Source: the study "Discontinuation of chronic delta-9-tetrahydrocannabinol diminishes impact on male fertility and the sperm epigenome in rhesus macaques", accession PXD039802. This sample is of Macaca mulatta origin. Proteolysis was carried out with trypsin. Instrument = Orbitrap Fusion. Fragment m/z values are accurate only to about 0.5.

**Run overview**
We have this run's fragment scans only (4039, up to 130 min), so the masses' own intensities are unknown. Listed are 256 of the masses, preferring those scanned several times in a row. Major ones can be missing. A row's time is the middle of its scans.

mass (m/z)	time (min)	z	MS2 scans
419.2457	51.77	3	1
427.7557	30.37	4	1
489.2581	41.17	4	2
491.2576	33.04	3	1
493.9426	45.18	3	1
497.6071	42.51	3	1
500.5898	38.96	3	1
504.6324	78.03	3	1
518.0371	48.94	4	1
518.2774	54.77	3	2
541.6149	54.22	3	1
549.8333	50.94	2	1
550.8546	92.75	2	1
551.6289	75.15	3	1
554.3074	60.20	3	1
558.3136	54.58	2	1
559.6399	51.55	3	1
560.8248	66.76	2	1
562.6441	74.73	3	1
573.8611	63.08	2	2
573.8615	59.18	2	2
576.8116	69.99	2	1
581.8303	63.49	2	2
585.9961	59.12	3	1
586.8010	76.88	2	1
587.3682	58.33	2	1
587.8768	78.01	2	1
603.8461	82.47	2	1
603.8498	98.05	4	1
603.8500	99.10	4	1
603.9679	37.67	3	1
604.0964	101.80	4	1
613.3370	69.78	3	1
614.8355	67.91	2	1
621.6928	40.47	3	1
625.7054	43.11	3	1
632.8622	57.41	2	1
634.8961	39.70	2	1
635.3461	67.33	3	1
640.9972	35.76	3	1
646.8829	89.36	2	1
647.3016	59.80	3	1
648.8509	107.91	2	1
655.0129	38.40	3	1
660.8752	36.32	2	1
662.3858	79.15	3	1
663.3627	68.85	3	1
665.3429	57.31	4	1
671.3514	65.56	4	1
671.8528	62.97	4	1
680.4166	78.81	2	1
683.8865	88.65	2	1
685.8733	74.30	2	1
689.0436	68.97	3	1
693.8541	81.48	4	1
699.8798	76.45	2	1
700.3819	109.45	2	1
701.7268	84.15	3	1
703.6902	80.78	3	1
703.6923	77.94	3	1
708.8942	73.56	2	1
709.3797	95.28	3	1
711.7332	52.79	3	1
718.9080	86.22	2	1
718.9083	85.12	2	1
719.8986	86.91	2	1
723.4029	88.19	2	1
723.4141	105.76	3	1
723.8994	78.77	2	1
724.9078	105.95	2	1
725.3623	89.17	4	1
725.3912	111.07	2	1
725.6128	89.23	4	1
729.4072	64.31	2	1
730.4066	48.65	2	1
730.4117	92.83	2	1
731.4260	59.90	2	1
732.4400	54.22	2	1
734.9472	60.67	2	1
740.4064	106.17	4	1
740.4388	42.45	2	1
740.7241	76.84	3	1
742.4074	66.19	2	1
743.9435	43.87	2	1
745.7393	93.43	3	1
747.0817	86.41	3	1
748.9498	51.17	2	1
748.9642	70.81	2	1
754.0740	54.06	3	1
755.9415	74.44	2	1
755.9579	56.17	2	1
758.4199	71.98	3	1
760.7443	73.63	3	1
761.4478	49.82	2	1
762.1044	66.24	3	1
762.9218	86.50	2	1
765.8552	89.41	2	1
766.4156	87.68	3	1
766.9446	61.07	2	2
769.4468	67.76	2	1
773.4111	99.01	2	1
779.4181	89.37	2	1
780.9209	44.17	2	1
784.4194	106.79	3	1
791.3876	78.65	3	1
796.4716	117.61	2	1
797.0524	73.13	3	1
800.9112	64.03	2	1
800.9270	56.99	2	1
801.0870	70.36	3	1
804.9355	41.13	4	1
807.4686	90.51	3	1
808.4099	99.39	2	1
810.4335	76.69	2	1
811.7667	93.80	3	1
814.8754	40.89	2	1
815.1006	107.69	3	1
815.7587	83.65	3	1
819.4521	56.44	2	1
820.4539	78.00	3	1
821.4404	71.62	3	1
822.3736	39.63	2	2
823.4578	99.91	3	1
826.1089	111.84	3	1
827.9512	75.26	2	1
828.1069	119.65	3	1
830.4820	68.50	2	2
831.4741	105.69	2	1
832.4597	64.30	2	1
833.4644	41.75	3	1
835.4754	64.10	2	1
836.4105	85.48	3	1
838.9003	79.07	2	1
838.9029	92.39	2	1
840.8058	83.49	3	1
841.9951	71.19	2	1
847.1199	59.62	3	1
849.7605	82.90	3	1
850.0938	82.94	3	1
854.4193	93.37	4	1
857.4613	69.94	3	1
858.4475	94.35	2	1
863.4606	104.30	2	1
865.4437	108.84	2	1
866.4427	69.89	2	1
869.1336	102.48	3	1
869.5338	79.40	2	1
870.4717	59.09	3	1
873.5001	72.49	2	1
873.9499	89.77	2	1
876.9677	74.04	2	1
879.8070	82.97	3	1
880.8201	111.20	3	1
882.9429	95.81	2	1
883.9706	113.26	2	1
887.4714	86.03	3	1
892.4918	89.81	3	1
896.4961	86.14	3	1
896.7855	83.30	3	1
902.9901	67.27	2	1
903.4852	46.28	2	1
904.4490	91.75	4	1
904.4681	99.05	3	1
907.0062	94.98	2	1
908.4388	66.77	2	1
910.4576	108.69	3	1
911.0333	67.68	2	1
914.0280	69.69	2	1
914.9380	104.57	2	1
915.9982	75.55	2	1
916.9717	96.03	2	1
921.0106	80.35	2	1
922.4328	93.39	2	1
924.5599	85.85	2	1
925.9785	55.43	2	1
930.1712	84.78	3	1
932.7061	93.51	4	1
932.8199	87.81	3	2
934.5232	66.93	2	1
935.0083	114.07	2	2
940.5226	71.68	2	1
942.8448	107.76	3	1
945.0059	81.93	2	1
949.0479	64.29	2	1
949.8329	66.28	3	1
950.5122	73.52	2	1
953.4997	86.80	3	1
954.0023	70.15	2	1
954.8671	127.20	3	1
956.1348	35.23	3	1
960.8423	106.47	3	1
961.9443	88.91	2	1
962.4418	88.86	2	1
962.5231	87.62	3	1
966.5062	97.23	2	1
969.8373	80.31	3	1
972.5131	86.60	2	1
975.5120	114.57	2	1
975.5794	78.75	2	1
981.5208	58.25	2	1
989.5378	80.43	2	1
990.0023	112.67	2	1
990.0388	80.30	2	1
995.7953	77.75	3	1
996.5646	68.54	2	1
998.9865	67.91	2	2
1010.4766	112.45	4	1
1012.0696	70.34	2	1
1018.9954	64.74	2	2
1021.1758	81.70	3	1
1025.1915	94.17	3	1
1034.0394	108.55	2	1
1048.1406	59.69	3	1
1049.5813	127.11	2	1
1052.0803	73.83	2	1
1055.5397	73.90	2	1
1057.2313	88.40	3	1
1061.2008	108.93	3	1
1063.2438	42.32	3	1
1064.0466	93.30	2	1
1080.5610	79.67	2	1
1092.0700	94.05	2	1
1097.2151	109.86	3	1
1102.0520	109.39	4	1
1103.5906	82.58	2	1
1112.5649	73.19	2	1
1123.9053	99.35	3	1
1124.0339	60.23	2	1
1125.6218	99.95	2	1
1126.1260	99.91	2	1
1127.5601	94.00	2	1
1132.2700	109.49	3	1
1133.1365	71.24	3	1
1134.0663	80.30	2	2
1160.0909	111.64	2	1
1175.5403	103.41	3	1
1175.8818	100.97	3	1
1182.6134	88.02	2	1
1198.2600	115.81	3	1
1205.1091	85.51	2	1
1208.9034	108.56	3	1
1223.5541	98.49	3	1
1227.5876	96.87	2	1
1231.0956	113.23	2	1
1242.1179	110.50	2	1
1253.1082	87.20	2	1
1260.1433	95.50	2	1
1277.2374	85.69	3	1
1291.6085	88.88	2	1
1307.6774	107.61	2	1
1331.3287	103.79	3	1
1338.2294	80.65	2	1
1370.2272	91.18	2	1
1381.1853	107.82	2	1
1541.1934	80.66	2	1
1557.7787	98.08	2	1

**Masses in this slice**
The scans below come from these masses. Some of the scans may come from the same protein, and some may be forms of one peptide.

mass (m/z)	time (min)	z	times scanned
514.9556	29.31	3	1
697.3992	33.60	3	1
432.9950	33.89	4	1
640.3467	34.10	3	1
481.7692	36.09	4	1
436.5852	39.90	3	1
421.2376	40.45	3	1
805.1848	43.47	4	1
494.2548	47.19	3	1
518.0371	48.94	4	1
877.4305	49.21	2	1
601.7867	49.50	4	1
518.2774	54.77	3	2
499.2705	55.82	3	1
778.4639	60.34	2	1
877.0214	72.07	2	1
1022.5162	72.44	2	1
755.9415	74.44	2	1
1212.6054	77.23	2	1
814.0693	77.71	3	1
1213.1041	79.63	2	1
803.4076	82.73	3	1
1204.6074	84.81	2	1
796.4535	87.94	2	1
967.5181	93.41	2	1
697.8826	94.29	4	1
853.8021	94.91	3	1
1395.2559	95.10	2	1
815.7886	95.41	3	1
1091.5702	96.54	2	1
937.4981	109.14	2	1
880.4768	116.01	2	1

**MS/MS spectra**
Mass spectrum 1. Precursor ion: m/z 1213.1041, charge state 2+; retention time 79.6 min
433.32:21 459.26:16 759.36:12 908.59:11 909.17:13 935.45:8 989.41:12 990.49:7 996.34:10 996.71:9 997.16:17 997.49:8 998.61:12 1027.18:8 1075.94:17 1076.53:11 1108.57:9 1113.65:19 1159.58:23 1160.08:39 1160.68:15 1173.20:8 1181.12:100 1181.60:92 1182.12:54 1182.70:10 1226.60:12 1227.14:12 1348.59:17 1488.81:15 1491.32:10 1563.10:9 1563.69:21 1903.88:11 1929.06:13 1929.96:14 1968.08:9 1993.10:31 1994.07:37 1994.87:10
Interpreted peaks: y4 459.26, y7 759.36, y9 989.41, y18^2 996.34, b1 433.32, y9+i 990.49
Proposed peptides:
1. (+304.21)-QPLSSM(+15.99)C(+57.02)PTIMVGQDGQVR at M+1: 40%
2. something unlisted: 60%
From: Glutathione hydrolase (LOC700936, A0A5F7ZVA7), if the peptide is right

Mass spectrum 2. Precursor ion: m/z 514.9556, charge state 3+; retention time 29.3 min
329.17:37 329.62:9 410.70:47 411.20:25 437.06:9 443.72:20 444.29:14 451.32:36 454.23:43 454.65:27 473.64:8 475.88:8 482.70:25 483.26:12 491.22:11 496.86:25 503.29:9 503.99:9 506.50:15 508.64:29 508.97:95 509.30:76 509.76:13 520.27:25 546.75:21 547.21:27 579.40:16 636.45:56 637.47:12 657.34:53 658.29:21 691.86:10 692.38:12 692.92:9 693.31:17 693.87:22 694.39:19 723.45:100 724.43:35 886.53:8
Interpreted peaks: y1 451.32, y2 579.40, y3 636.45, y4 723.45, y5 886.53, y5^2 443.72, b2 520.27, b3 657.34, b3^2 329.17, b4^2 410.70, b5^2 454.23, b6^2 482.70, b7^2 546.75, b2-17 or y6-18^2 503.29, prec-18^3 508.97, y3+i 637.47, b3+i 658.29, y4+i 724.43
Proposed peptides:
1. (+304.21)-SQHYSGQK(+304.21): 99%
From: Semenogelin-2 (SEMG2, Q95196)

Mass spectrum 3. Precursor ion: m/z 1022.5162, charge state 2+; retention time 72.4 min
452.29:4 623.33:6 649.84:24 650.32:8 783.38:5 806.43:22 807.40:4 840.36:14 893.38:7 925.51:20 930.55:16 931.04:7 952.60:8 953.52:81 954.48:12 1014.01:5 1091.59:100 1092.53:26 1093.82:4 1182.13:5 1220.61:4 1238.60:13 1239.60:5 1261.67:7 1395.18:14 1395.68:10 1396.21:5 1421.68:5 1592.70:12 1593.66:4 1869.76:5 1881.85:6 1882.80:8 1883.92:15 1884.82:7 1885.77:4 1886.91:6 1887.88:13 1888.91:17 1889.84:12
Interpreted peaks: y7 806.43, y8 893.38, y10 1091.59, y12 1261.67, y13 1421.68, y15 1592.70, b1 452.29, b3 623.33, b4 783.38, b5 840.36, b6 953.52, b9 1238.60, b9-18 1220.61, a6 925.51, y7+i 807.40, b6+i 954.48, y10+i 1092.53, b9+i 1239.60, y15+i 1593.66
Proposed peptides:
1. (+304.21)-FGNC(+57.02)GIPTSPGSQYVR: 99%
From: Uncharacterized protein (LOC709999, A0A1D5R6E7)

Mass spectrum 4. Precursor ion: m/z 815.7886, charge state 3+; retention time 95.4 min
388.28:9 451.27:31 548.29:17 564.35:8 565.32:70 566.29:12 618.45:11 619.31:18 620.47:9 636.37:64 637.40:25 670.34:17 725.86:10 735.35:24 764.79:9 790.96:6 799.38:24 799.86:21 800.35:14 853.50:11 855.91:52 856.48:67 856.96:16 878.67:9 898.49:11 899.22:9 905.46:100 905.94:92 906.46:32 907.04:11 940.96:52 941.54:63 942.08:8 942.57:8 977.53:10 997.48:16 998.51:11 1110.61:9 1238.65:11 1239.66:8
Interpreted peaks: y1 451.27, y2 565.32, y3 636.37, y6 977.53, b5 898.49, b6 997.48, b7 1110.61, b8 1238.65, b9^2 670.34, b11^2 799.38, b13^2 905.46, b14^2 940.96, y2-17 548.29, y3-18 618.45, y3-17 619.31, b10-18^2 725.86, b4 or y4 735.35, y12^2 or b12^2 855.91, y2+i 566.29, y3-17+i 620.47, y3+i 637.40, b6+i 998.51, b8+i 1239.66
Proposed peptides:
1. (+304.21)-SQTNYVLQTEELVANK(+304.21): 99%
From: Semenogelin-2 (SEMG2, Q95196)

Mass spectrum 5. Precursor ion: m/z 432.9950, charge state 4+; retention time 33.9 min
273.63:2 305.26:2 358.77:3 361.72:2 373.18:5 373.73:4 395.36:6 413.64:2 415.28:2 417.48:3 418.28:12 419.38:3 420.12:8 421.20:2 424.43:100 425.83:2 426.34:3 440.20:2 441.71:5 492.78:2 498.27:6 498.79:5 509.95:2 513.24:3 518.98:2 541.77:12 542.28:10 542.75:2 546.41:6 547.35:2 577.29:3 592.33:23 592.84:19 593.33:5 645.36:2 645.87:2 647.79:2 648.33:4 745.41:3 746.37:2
Interpreted peaks: y3 440.20, y4 577.29, y5 648.33, y6 745.41, y6^2 373.18, y7^2 441.71, y8^2 498.27, y9^2 542.28, y10^2 592.33, b1 418.28, b2 546.41, b5^2 424.43, b1+i 419.38, b2+i 547.35
Proposed peptides:
1. (+304.21)-LQTSLHPAHQHR: 99%
From: Semenogelin-2 (SEMG2, Q95196)

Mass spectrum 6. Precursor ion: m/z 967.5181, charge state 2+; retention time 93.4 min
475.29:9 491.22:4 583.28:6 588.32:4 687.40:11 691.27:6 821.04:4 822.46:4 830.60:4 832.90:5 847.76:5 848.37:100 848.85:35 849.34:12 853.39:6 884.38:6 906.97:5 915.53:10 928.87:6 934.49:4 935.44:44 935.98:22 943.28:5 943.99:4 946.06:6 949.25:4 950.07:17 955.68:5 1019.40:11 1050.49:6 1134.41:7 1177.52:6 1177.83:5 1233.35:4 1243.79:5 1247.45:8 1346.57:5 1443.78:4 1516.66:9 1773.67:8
Interpreted peaks: y4 491.22, y6 691.27, y9 1019.40, y10 1134.41, y11 1247.45, y12 1346.57, y14 1516.66, b2 475.29, b3 588.32, b4 687.40, b6 915.53, b9 1243.79, b11 1443.78
Proposed peptides:
1. (+304.21)-LGLVLDQAEAEGVC(+57.02)R: 99%
From: Calcyphosin (CAPS, A0A5F7ZLB5)

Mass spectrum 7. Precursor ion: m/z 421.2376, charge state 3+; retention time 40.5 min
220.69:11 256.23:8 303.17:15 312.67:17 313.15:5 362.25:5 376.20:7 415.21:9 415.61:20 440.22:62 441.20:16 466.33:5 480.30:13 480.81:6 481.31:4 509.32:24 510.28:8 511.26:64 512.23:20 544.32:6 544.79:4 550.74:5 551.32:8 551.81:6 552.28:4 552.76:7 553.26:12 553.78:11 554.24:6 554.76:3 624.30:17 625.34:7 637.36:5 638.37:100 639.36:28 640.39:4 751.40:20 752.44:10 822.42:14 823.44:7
Interpreted peaks: y2 303.17, y3 440.22, y3^2 220.69, y4 511.26, y4^2 256.23, y5 624.30, y5^2 312.67, b1 362.25, b2 509.32, b3 638.37, b4 751.40, b4^2 376.20, b5 822.42, b6^2 480.30, b7^2 544.32, prec-18^3 415.61, y3+i 441.20, b2+i 510.28, y4+i 512.23, y5+i 625.34, b3+i 639.36, b4+i 752.44, b5+i 823.44
Proposed peptides:
1. (+304.21)-GFELAHQR: 99%
From: Glutathione hydrolase (LOC700936, A0A5F7ZVA7)

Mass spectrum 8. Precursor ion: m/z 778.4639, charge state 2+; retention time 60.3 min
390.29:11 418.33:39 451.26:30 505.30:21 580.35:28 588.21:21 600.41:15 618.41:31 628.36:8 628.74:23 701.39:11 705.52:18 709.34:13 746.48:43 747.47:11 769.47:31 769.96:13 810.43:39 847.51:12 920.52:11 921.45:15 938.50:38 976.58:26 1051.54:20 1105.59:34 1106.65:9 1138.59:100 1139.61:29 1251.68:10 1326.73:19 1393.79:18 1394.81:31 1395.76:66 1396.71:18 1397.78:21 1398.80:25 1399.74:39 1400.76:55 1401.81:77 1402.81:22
Interpreted peaks: y1 451.26, y2 580.35, y3 709.34, y4 810.43, y5 938.50, y6 1051.54, y7 1138.59, b1 418.33, b2 505.30, b3 618.41, b4 746.48, b5 847.51, b6 976.58, b7 1105.59, y5-18 920.52, y5-17 921.45, b3-18 600.41, a1 390.29, prec-18^2 769.47, b4+i 747.47, b7+i 1106.65, y7+i 1139.61
Proposed peptides:
1. (+304.21)-ISIQTEEK(+304.21): 99%
From: Semenogelin-2 (SEMG2, Q95196)

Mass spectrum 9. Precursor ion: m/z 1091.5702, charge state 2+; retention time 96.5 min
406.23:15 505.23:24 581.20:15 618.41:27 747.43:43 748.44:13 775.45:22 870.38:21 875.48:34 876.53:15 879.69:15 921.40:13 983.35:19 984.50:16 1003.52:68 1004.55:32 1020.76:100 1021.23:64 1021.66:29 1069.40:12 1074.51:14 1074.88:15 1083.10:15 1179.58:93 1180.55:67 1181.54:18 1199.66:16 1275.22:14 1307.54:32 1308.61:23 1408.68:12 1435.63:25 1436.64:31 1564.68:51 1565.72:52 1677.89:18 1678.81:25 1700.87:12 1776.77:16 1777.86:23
Interpreted peaks: y4 581.20, y6 870.38, y7 983.35, y9 1179.58, y10 1307.54, y11 1435.63, y12 1564.68, y13 1677.89, y14 1776.77, b1 406.23, b2 505.23, b3 618.41, b4 747.43, b5 875.48, b6 1003.52, b8 1199.66, b12 1700.87, b4+i 748.44, b5+i 876.53, b6+i 1004.55, y9+i 1180.55, y10+i 1308.61, y12+i 1565.72
Proposed peptides:
1. (+304.21)-TVIEQQPVLC(+57.02)EVFC(+57.02)R: 99%
From: Glutathione hydrolase (LOC700936, A0A5F7ZVA7)

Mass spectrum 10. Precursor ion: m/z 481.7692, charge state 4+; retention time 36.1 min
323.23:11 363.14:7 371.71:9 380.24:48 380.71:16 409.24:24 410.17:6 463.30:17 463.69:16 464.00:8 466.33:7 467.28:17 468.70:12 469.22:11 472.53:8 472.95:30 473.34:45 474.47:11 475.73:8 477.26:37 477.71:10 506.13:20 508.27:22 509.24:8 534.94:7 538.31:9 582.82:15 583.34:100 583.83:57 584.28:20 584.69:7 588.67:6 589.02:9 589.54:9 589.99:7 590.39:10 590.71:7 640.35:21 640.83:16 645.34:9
Interpreted peaks: y3 409.24, y4 508.27, y5 645.34, y5^2 323.23, y6^2 380.24, b5^2 583.34, b6^2 640.35, b7^3 473.34, y3+i 410.17, y4+i 509.24
Proposed peptides:
1. (+304.21)-SK(+304.21)EPDNHVYAR: 99%
From: Glutathione hydrolase (LOC700936, A0A5F7ZVA7)

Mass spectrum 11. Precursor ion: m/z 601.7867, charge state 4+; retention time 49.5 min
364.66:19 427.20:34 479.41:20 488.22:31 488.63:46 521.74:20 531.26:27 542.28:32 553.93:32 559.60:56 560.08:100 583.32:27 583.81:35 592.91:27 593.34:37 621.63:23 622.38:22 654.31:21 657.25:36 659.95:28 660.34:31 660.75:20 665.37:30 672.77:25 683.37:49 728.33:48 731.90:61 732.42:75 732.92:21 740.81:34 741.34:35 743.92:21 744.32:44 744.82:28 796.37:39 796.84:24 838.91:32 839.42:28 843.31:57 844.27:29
Interpreted peaks: y3 427.20, y4 542.28, y5 657.25, y6 728.33, y6^2 364.66, y7 843.31, y11^2 672.77, y12^2 740.81, b4 683.37, b5 796.37, b10^2 731.90, b12^2 838.91, b13^3 583.32, b17^3 744.32, b4-18 665.37, y10^2 or b14^3 621.63, y7+i 844.27
Proposed peptides:
1. (+304.21)-GSFSIQHTYHVDAN(+0.98)DHDR: 98%
From: Semenogelin-2 (SEMG2, Q95196)

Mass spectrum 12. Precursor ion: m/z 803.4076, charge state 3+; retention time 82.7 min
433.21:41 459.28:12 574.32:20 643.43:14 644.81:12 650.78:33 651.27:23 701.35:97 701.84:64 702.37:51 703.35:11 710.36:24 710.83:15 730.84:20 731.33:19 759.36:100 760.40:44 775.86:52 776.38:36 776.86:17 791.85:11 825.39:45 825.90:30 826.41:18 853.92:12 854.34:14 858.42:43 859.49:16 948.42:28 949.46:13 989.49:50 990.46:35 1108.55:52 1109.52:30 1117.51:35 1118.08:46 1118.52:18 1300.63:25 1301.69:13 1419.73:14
Interpreted peaks: y4 459.28, y5 574.32, y6 702.37, y7 759.36, y8 858.42, y9 989.49, y12 1300.63, y12^2 650.78, y13^2 730.84, b1 433.21, b3 643.43, b6 948.42, b7 1108.55, b10 1419.73, b10^2 710.36, b11^2 775.86, b12^2 825.39, b13^2 854.34, b18^2 1117.51, b9-18^2 644.81, b10-18^2 701.35, y6+i 703.35, y7+i 760.40, y8+i 859.49, b6+i 949.46, y9+i 990.46, b7+i 1109.52, y12+i 1301.69
Proposed peptides:
1. (+304.21)-QPLSSMC(+57.02)PTIMVGQDGQVR: 99%
From: Glutathione hydrolase (LOC700936, A0A5F7ZVA7)

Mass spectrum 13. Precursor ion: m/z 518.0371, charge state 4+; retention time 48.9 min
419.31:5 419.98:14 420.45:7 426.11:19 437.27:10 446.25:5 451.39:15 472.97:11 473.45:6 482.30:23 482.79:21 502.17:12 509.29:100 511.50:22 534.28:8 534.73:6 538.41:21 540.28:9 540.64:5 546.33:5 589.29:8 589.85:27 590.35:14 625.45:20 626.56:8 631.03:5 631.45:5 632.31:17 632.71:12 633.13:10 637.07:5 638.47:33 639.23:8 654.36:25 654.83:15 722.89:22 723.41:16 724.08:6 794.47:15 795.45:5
Interpreted peaks: y1 451.39, y2 538.41, y3 625.45, y5^2 446.25, y8^2 638.47, b1 419.31, b4 794.47, b7^2 589.85, b8^2 654.36, b9^2 722.89, y3+i 626.56, b4+i 795.45
Proposed peptides:
1. (+304.21)-NVFEVREEHSSK(+304.21): 99%
From: Semenogelin-2 (SEMG2, Q95196)

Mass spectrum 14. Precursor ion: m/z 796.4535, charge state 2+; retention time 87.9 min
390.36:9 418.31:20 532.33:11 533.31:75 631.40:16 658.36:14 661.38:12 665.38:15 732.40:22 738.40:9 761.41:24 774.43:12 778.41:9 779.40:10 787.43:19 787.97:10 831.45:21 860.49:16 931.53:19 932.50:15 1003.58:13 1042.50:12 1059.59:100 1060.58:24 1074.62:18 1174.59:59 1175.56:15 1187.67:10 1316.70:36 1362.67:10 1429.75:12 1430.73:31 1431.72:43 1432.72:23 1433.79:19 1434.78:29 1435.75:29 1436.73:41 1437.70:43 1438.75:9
Interpreted peaks: y7 761.41, y8 860.49, y9 931.53, y10 1059.59, y11 1174.59, b1 418.31, b2 533.31, b3 661.38, b4 732.40, b5 831.45, b7 1003.58, b8 1074.62, b9 1187.67, b10 1316.70, y10-17 1042.50, a1 390.36, prec-18^2 787.43, y10+i 1060.58, y11+i 1175.56
Proposed peptides:
1. (+304.21)-IDQAVTAALETR: 99%
From: Glutathione hydrolase (LOC700936, A0A5F7ZVA7)

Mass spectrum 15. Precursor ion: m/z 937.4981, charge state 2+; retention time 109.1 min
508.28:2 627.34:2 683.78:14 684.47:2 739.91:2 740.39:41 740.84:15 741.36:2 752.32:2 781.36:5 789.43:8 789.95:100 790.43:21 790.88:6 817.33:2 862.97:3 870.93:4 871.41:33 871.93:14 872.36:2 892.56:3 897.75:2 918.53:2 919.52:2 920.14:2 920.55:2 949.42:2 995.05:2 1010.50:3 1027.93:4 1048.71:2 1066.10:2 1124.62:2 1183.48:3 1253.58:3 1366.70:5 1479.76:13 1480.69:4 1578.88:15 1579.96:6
Interpreted peaks: y4 508.28, b4 781.36, b6 1010.50, b7 1124.62, b8 1253.58, b9 1366.70, b10 1479.76, b11 1578.88, b10+i 1480.69, b11+i 1579.96
Proposed peptides:
1. (+304.21)-DIFTTQNELLVYN: 90%
From: Semenogelin-2 (SEMG2, Q95196)

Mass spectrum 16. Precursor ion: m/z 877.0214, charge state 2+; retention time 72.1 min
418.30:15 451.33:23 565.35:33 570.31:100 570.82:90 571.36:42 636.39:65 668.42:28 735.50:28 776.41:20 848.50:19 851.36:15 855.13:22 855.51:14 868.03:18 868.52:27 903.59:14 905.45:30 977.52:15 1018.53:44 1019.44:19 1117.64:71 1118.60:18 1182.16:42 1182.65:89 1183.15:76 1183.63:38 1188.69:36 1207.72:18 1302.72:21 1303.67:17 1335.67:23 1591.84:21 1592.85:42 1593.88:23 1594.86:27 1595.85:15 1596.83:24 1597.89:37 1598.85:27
Relative to scan 4, this peptide measures about 692.32 Da lighter. Shared peaks include that scan's y1, y2, y3 and y6. Shifted by that mass: scan 4's b7 to 418.30 (b1 here).
Interpreted peaks: y1 451.33, y2 565.35, y3 636.39, y4 735.50, y5 848.50, y6 977.52, y8 1207.72, y9 1335.67, y9^2 668.42, b1 418.30, b4 776.41, b5 905.45, b6 1018.53, b7 1117.64, b8 1188.69, b9 1302.72, prec-18^2 868.03, b6+i 1019.44, b7+i 1118.60, b9+i 1303.67
Proposed peptides:
1. (+304.21)-LQTEELVANK(+304.21): 99%
From: Semenogelin-2 (SEMG2, Q95196)

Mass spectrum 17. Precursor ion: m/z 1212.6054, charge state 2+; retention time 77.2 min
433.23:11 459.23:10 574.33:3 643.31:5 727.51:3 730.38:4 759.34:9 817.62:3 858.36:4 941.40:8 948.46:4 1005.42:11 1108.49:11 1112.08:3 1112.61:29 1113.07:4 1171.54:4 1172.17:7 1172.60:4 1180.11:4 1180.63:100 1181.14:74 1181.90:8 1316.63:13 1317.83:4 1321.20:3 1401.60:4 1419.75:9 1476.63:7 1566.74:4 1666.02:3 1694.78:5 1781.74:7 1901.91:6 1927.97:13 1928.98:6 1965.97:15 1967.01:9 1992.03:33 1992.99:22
Relative to scan 12, the neutral mass is about 16.00 Da heavier. The peaks in common include that scan's b3, b6, b7, b10, y4, y5, y7 and y8. Moved by the same mass: that scan's y9 to 1005.42, y12 to 1316.63.
Interpreted peaks: y4 459.23, y5 574.33, y7 759.34, y8 858.36, y9 1005.42, y12 1316.63, y13 1476.63, y16 1781.74, y18 1992.03, b1 433.23, b3 643.31, b4 730.38, b5 817.62, b6 948.46, b7 1108.49, b10 1419.75, b11 1566.74, b15 1965.97, b10-18 1401.60, y12+i 1317.83, b15+i 1967.01, y18+i 1992.99
Proposed peptides:
1. (+304.21)-QPLSSMC(+57.02)PTIM(+15.99)VGQDGQVR: 99%
From: Glutathione hydrolase (LOC700936, A0A5F7ZVA7)

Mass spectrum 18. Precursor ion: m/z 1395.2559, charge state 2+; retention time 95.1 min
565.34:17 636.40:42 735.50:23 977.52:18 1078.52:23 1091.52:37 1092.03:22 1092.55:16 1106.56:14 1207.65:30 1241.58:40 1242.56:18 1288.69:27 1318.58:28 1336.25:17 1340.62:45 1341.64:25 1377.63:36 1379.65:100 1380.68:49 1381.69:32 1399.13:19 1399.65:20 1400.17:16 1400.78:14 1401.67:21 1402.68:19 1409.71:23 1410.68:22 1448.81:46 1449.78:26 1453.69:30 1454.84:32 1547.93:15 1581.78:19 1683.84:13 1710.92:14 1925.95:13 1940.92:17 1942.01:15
Interpreted peaks: y2 565.34, y3 636.40, y6 977.52, y7 1106.56, y8 1207.65, y10 1448.81, y11 1547.93, y12 1710.92, y14 1925.95, b8 1078.52, b9 1241.58, b10 1340.62, b11 1453.69, b12 1581.78, b15 1940.92, y4 or b5 735.50, b9+i 1242.56, b10+i 1341.64, y10+i 1449.78, b11+i 1454.84, b15+i 1942.01
Proposed peptides:
1. (+304.21)-TQGGSQTNYVLQTEELVANK(+304.21) at M+1: 99%
From: Semenogelin-2 (SEMG2, Q95196)

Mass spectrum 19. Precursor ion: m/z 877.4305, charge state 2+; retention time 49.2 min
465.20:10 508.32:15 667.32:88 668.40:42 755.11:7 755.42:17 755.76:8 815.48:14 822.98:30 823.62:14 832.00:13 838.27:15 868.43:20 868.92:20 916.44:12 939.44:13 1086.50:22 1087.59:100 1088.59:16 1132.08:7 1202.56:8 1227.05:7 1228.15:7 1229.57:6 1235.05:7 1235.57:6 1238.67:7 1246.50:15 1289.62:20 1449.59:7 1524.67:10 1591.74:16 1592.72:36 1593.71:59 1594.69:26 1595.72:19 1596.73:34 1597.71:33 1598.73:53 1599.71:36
Interpreted peaks: y2 508.32, y3 668.40, y4 815.48, y5 916.44, y7 1087.59, y8 1202.56, y9 1289.62, b1 465.20, b3 667.32, b5 838.27, b6 939.44, b7 1086.50, b8 1246.50, b8-17 1229.57, prec-18^2 868.43, y7+i 1088.59
Proposed peptides:
1. (+304.21)-C(+57.02)SDGNTFC(+57.02)GK(+304.21): 99%
From: Uncharacterized protein (LOC709999, A0A1D5R6E7)

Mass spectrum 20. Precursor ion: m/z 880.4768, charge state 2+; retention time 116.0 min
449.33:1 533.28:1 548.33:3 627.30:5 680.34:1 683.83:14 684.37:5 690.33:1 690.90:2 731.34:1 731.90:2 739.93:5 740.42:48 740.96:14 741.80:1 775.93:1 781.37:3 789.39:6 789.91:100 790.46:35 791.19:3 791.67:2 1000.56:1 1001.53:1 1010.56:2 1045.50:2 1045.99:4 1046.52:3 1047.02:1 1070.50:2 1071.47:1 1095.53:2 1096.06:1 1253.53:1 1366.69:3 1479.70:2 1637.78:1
Relative to scan 15, this peptide measures about 114.04 Da lighter. Recurring here: scan 15's b4, b6 and b9.
Interpreted peaks: b4 781.37, b6 1010.56, b9 1366.69, b9^2 683.83
Proposed peptides:
1. (+304.21)-DIFTTQNELLVY: 90%
From: Semenogelin-2 (SEMG2, Q95196)

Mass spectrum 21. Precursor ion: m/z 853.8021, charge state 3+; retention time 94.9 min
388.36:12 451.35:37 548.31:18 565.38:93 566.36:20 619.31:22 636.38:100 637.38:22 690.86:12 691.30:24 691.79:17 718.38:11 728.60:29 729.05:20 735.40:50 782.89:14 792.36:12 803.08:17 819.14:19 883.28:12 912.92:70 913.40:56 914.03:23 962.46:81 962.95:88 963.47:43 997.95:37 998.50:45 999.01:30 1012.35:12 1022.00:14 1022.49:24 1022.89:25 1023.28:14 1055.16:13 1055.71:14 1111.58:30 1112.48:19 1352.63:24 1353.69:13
Compared with scan 4, the neutral mass is about 114.04 Da heavier. Recurring here: that scan's y1, y2 and y3. Shifted by that mass, divided by the ion's charge: scan 4's b6 to 1111.58 (b8 here), b8 to 1352.63 (b10 here), b13^2 to 962.95 (b15^2 here).
Interpreted peaks: y1 451.35, y2 565.38, y3 636.38, b8 1111.58, b10 1352.63, b12^2 792.36, b15^2 962.95, b16^2 998.50, b17^2 1055.16, y2-17 548.31, y3-17 619.31, b12-18^2 782.89, b5 or y4 735.40, y13^2 or b14^2 912.92, y2+i 566.36, y3+i 637.38, b8+i 1112.48, b10+i 1353.69
Proposed peptides:
1. (+304.21)-GGSQTNYVLQTEELVANK(+304.21): 90%
From: Semenogelin-2 (SEMG2, Q95196)

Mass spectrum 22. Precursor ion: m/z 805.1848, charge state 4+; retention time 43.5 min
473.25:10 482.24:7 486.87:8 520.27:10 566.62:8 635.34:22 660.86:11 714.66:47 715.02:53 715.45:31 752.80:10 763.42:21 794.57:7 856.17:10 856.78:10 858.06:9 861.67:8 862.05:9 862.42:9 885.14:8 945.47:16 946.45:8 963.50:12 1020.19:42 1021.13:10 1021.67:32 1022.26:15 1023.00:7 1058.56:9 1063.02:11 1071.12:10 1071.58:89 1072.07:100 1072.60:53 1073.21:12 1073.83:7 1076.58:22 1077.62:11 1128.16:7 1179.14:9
Interpreted peaks: y6^2 660.86, y9^2 858.06, y12^2 1023.00, y13^2 1071.58, y13^3 715.02, y14^2 1128.16, y17^3 862.05, b2 520.27, b3 635.34, b4 763.42, b5 862.42, b6 963.50, b6^2 482.24, b7 1076.58, b18^3 885.14, b6-18 945.47, b7-18 1058.56, b11^2 or y14^3 752.80, b7+i 1077.62
Proposed peptides:
1. (+304.21)-SQN(+0.98)QVTIPSQDQEHGHK(+304.21)ENK(+304.21): 75%
2. (+304.21)-SQ(+0.98)NQVTIPSQDQEHGHK(+304.21)ENK(+304.21): 15%
3. (+304.21)-SQNQ(+0.98)VTIPSQDQEHGHK(+304.21)ENK(+304.21): 5%
The peaks do not settle the modification site.
From: Semenogelin-2 (SEMG2, Q95196)

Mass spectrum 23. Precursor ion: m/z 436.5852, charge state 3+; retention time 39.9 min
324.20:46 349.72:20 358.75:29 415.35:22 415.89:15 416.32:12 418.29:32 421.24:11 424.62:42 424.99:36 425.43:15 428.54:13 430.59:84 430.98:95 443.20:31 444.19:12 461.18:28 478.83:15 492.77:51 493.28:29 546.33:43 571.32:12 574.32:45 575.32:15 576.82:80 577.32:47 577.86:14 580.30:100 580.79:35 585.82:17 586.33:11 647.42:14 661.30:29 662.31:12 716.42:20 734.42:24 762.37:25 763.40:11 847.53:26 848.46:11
Against scan 5, the neutral mass is about 421.22 Da lighter. Shared peaks include scan 5's b1, b2 and b5^2. Moved by the same mass: scan 5's y6 to 324.20 (y3 here).
Interpreted peaks: y3 324.20, y4 461.18, y5 574.32, y6 661.30, y7 762.37, b1 418.29, b2 546.33, b3 647.42, b4 734.42, b5 847.53, b5^2 424.62, b6^2 492.77, b8^2 576.82, b4-18 716.42, b4-18^2 358.75, b5-18^2 415.35, prec-18^3 430.59, y5+i 575.32, y6+i 662.31, y7+i 763.40, b5+i 848.46
Proposed peptides:
1. (+304.21)-LQTSLHPAH: 99%
From: Semenogelin-2 (SEMG2, Q95196)

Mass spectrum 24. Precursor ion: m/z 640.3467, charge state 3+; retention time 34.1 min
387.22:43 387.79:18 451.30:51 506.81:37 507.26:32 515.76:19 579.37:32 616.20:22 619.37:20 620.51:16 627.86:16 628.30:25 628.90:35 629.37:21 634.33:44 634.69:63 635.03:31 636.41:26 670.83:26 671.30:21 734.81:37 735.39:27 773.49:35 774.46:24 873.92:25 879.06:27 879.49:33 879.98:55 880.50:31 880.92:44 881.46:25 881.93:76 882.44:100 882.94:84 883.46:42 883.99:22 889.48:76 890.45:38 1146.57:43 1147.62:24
Interpreted peaks: y1 451.30, y2 579.37, y3 636.41, y4 773.49, y4^2 387.22, y6^2 515.76, b5 889.48, b7 1146.57, b9^2 670.83, b10^2 734.81, y3-17 619.37, b3-18 or y8-18^2 628.30, prec-18^3 634.69, b5+i 890.45, b7+i 1147.62
Proposed peptides:
1. (+304.21)-NLNQDQEHGQK(+304.21): 99%
From: Semenogelin-2 (SEMG2, Q95196)

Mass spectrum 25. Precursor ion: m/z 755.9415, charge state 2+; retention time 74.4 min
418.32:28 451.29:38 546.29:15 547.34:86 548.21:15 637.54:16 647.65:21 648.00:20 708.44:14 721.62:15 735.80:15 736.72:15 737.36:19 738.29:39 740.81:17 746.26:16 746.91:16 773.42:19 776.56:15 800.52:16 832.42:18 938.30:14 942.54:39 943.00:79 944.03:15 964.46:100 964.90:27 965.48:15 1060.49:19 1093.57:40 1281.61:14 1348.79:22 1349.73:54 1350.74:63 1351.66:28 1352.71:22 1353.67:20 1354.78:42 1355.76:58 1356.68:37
Interpreted peaks: y1 451.29, y2 637.54, y3 738.29, y5 964.46, y6 1093.57, b1 418.32, b2 547.34, b4 773.42, b6 1060.49, prec-18^2 746.91, b2+i 548.21
Proposed peptides:
1. (+304.21)-LEPETWK(+304.21): 95%
From: Phosphatidylinositol transfer protein alpha isoform (PITPNA, H9FVV5)

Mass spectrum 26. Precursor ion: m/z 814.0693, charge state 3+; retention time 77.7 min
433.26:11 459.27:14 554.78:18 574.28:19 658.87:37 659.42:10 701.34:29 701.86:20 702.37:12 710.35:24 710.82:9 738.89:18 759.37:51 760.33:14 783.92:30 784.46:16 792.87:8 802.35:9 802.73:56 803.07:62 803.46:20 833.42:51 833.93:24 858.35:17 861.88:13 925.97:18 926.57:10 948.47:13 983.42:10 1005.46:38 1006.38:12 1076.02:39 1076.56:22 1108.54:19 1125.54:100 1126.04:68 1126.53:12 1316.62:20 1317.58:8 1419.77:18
Against scan 17, the neutral mass is about 15.99 Da heavier. Recurring here: that scan's b1, y4, y5, y7, y8, y9 and y12.
Interpreted peaks: y4 459.27, y5 574.28, y6 702.37, y7 759.37, y8 858.35, y9 1005.46, y12 1316.62, y12^2 658.87, y13^2 738.89, b1 433.26, y14-18^2 803.46, y7+i 760.33, y9+i 1006.38, y12+i 1317.58
Proposed peptides:
1. (+304.21)-QPLSSM(+15.99)C(+57.02)PTIM(+15.99)VGQDGQVR: 98%
From: Glutathione hydrolase (LOC700936, A0A5F7ZVA7)

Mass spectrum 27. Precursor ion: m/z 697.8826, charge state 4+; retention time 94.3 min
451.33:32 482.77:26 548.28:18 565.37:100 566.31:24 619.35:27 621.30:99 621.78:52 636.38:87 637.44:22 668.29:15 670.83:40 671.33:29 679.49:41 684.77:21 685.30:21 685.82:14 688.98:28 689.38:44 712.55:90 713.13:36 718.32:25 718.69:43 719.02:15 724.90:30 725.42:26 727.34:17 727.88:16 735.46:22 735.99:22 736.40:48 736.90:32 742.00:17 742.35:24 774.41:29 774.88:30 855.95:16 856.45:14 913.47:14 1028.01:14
Compared with scan 21, this peptide measures about 229.12 Da heavier. The peaks in common include scan 21's y1, y2 and y3.
Interpreted peaks: y1 451.33, y2 565.37, y3 636.38, y4 735.46, y10^2 724.90, y11^2 774.88, y12^2 855.95, y13^2 913.47, b10^2 670.83, b11^2 727.34, y3-17 619.35, b16^2 or y15^2 1028.01, y2+i 566.31, y3+i 637.44
Proposed peptides:
1. (+304.21)-TQGGSQTNYVLQTEELVANK(+304.21): 90%
From: Semenogelin-2 (SEMG2, Q95196)

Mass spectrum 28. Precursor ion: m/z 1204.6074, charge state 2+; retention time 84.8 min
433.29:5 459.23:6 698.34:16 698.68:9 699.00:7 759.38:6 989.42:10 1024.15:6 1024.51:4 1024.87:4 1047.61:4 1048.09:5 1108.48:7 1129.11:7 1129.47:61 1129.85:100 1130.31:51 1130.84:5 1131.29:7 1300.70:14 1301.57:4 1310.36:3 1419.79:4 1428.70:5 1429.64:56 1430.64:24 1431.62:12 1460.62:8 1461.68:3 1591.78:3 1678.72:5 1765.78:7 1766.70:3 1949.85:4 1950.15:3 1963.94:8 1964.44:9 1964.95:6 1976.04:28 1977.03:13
Same neutral mass as scan 12, in a different charge state, but 2 min later. Recurring here: that scan's b1, b7, b10, y4, y7, y9 and y12.
Interpreted peaks: y4 459.23, y7 759.38, y9 989.42, y12 1300.70, y13 1460.62, y14 1591.78, y15 1678.72, y16 1765.78, y18 1976.04, b1 433.29, b7 1108.48, b10 1419.79, b15 1949.85, y12+i 1301.57, y13+i 1461.68, y16+i 1766.70, y18+i 1977.03
Proposed peptides:
1. (+304.21)-QPLSSMC(+57.02)PTIMVGQDGQVR: 90%
From: Glutathione hydrolase (LOC700936, A0A5F7ZVA7)

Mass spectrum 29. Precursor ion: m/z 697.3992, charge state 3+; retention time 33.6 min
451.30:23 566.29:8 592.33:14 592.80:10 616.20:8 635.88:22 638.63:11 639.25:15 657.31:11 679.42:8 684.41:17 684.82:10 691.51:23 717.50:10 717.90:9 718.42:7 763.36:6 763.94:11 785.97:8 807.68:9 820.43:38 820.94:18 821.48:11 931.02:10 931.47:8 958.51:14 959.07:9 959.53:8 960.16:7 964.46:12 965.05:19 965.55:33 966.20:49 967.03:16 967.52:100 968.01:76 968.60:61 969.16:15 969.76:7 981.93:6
Against scan 2, this peptide measures about 547.33 Da heavier. The peaks in common include scan 2's b3 and y1. Moved by the same mass, divided by the ion's charge: that scan's y5^2 to 717.50 (y7^2 here).
Interpreted peaks: y1 451.30, y2 566.29, y5^2 592.33, y6^2 635.88, y7^2 717.50, y8^2 785.97, b3 657.31, b6 964.46, b8^2 763.36, b9^2 820.94, b3-18 639.25, prec-18^3 691.51
Proposed peptides:
1. (+304.21)-SQHYSGQK(+304.21)DK(+304.21): 99%
From: Semenogelin-2 (SEMG2, Q95196)

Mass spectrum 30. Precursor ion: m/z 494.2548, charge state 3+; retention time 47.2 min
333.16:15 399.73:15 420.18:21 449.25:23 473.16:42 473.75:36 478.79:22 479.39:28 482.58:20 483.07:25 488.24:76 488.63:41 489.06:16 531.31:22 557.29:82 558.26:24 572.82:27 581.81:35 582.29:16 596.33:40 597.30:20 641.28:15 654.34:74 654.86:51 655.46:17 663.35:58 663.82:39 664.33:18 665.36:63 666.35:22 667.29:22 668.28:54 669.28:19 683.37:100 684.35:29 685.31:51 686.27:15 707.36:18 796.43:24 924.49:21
Interpreted peaks: y3 420.18, y4 557.29, y5 685.31, y6^2 399.73, b2 449.25, b3 596.33, b4 683.37, b5 796.43, b6 924.49, b7^2 531.31, b8^2 581.81, b9^2 663.35, y5-18 667.29, b4-18 665.36, b8-18^2 572.82, b9-18^2 654.34, prec-18^3 488.24, y4+i 558.26, b3+i 597.30, b4-18+i 666.35, b4+i 684.35, y5+i 686.27
Proposed peptides:
1. (+304.21)-GSFSIQHTYH: 99%
From: Semenogelin-2 (SEMG2, Q95196)

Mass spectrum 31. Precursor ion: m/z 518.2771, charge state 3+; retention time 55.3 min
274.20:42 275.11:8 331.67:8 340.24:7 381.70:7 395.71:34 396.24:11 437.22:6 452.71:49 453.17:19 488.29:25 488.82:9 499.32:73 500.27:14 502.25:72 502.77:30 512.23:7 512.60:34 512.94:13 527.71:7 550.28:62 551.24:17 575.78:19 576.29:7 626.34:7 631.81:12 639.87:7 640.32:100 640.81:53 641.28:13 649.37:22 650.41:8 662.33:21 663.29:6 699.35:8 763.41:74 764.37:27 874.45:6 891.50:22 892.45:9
Interpreted peaks: y2 274.20, y4 550.28, y5 649.37, y6 763.41, y7 891.50, y8^2 527.71, b2 499.32, b3 662.33, b3^2 331.67, b4^2 395.71, b5^2 452.71, b6^2 502.25, b7^2 575.78, b8^2 640.32, y7-17 874.45, y7-18^2 437.22, b8-17^2 or b8-18^2 631.81, prec-18^3 512.60, b2+i 500.27, y4+i 551.24, y5+i 650.41, b3+i 663.29, y6+i 764.37, y7+i 892.45
Proposed peptides:
1. (+304.21)-GHYQNVFEVR: 99%
From: Semenogelin-2 (SEMG2, Q95196)

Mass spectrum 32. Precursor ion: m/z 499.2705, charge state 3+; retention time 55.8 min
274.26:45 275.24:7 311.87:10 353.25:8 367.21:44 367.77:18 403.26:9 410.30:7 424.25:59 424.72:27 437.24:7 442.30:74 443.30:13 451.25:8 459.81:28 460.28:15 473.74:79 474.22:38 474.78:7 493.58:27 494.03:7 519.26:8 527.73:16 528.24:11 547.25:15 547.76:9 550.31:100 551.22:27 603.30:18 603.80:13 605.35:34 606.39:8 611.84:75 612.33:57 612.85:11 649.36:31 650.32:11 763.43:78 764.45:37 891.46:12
Relative to scan 31, the neutral mass is about 57.02 Da lighter. Recurring here: scan 31's y2, y4, y5, y6, y7 and y8^2. Shifted by that mass, divided by the ion's charge: that scan's b2 to 442.30 (b1 here), b3 to 605.35 (b2 here), b4^2 to 367.21 (b3^2 here), b5^2 to 424.25 (b4^2 here), b6^2 to 473.74 (b5^2 here).
Interpreted peaks: y2 274.26, y3 403.26, y4 550.31, y5 649.36, y6 763.43, y7 891.46, y8^2 527.73, b1 442.30, b2 605.35, b3^2 367.21, b4^2 424.25, b5^2 473.74, b6^2 547.25, b7^2 611.84, y7-18^2 437.24, b7-17^2 or b7-18^2 603.30, prec-18^3 493.58, b1+i 443.30, y4+i 551.22, b2+i 606.39, y5+i 650.32, y6+i 764.45
Proposed peptides:
1. (+304.21)-HYQNVFEVR: 99%
From: Semenogelin-2 (SEMG2, Q95196)

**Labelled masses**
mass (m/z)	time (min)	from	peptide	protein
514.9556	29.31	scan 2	(+304.21)-SQHYSGQK(+304.21)	SEMG2
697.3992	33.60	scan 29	(+304.21)-SQHYSGQK(+304.21)DK(+304.21)	SEMG2
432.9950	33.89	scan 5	(+304.21)-LQTSLHPAHQHR	SEMG2
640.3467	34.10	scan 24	(+304.21)-NLNQDQEHGQK(+304.21)	SEMG2
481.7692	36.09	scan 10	(+304.21)-SK(+304.21)EPDNHVYAR	Glutathione hydrolase (A0A5F7ZVA7)
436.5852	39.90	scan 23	(+304.21)-LQTSLHPAH	SEMG2
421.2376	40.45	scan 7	(+304.21)-GFELAHQR	Glutathione hydrolase (A0A5F7ZVA7)
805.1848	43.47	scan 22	(+304.21)-SQN(+0.98)QVTIPSQDQEHGHK(+304.21)ENK(+304.21) (site uncertain)	SEMG2
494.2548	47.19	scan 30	(+304.21)-GSFSIQHTYH	SEMG2
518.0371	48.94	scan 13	(+304.21)-NVFEVREEHSSK(+304.21)	SEMG2
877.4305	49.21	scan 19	(+304.21)-C(+57.02)SDGNTFC(+57.02)GK(+304.21)	Uncharacterized protein (A0A1D5R6E7)
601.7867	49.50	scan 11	(+304.21)-GSFSIQHTYHVDAN(+0.98)DHDR	SEMG2
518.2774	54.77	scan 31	(+304.21)-GHYQNVFEVR	SEMG2
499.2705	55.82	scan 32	(+304.21)-HYQNVFEVR	SEMG2
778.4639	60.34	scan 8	(+304.21)-ISIQTEEK(+304.21)	SEMG2
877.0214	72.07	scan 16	(+304.21)-LQTEELVANK(+304.21)	SEMG2
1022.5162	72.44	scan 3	(+304.21)-FGNC(+57.02)GIPTSPGSQYVR	Uncharacterized protein (A0A1D5R6E7)
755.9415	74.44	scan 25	(+304.21)-LEPETWK(+304.21)	PITPNA
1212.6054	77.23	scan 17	(+304.21)-QPLSSMC(+57.02)PTIM(+15.99)VGQDGQVR	Glutathione hydrolase (A0A5F7ZVA7)
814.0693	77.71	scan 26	(+304.21)-QPLSSM(+15.99)C(+57.02)PTIM(+15.99)VGQDGQVR	Glutathione hydrolase (A0A5F7ZVA7)
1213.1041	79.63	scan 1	(+304.21)-QPLSSM(+15.99)C(+57.02)PTIMVGQDGQVR at M+1 (only a guess)	Glutathione hydrolase (A0A5F7ZVA7), if the peptide is right
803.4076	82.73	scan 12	(+304.21)-QPLSSMC(+57.02)PTIMVGQDGQVR	Glutathione hydrolase (A0A5F7ZVA7)
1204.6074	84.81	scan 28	(+304.21)-QPLSSMC(+57.02)PTIMVGQDGQVR	Glutathione hydrolase (A0A5F7ZVA7)
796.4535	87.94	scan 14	(+304.21)-IDQAVTAALETR	Glutathione hydrolase (A0A5F7ZVA7)
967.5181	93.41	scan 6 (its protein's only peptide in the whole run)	(+304.21)-LGLVLDQAEAEGVC(+57.02)R	CAPS (rests on one peptide)
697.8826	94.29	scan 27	(+304.21)-TQGGSQTNYVLQTEELVANK(+304.21)	SEMG2
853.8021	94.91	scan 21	(+304.21)-GGSQTNYVLQTEELVANK(+304.21)	SEMG2
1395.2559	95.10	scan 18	(+304.21)-TQGGSQTNYVLQTEELVANK(+304.21) at M+1	SEMG2
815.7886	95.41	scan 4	(+304.21)-SQTNYVLQTEELVANK(+304.21)	SEMG2
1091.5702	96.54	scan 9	(+304.21)-TVIEQQPVLC(+57.02)EVFC(+57.02)R	Glutathione hydrolase (A0A5F7ZVA7)
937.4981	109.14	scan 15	(+304.21)-DIFTTQNELLVYN	SEMG2
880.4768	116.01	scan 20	(+304.21)-DIFTTQNELLVY	SEMG2

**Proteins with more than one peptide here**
- Scans 2, 4, 5, 8, 11, 13, 15, 16, 18, 20, 21, 22, 23, 24, 27, 29, 30, 31 and 32: 18 peptides of Semenogelin-2 (SEMG2, Q95196). These scans cover residues 45-54, 61-78, 186-205, 222-249, 256-268, 276-286, 318-325 and 330-349 of its 706 residues.
- Scans 3 and 19: 2 peptides of Uncharacterized protein (LOC709999, A0A1D5R6E7). These scans cover residues 576-601 of its 831 residues.
- Scans 7, 9, 10, 12, 14, 17, 26 and 28: 5 peptides of Glutathione hydrolase (LOC700936, A0A5F7ZVA7). These scans cover residues 25-35, 135-142, 178-192, 443-461 and 514-525 of its 564 residues. Scan 1 may belong here too.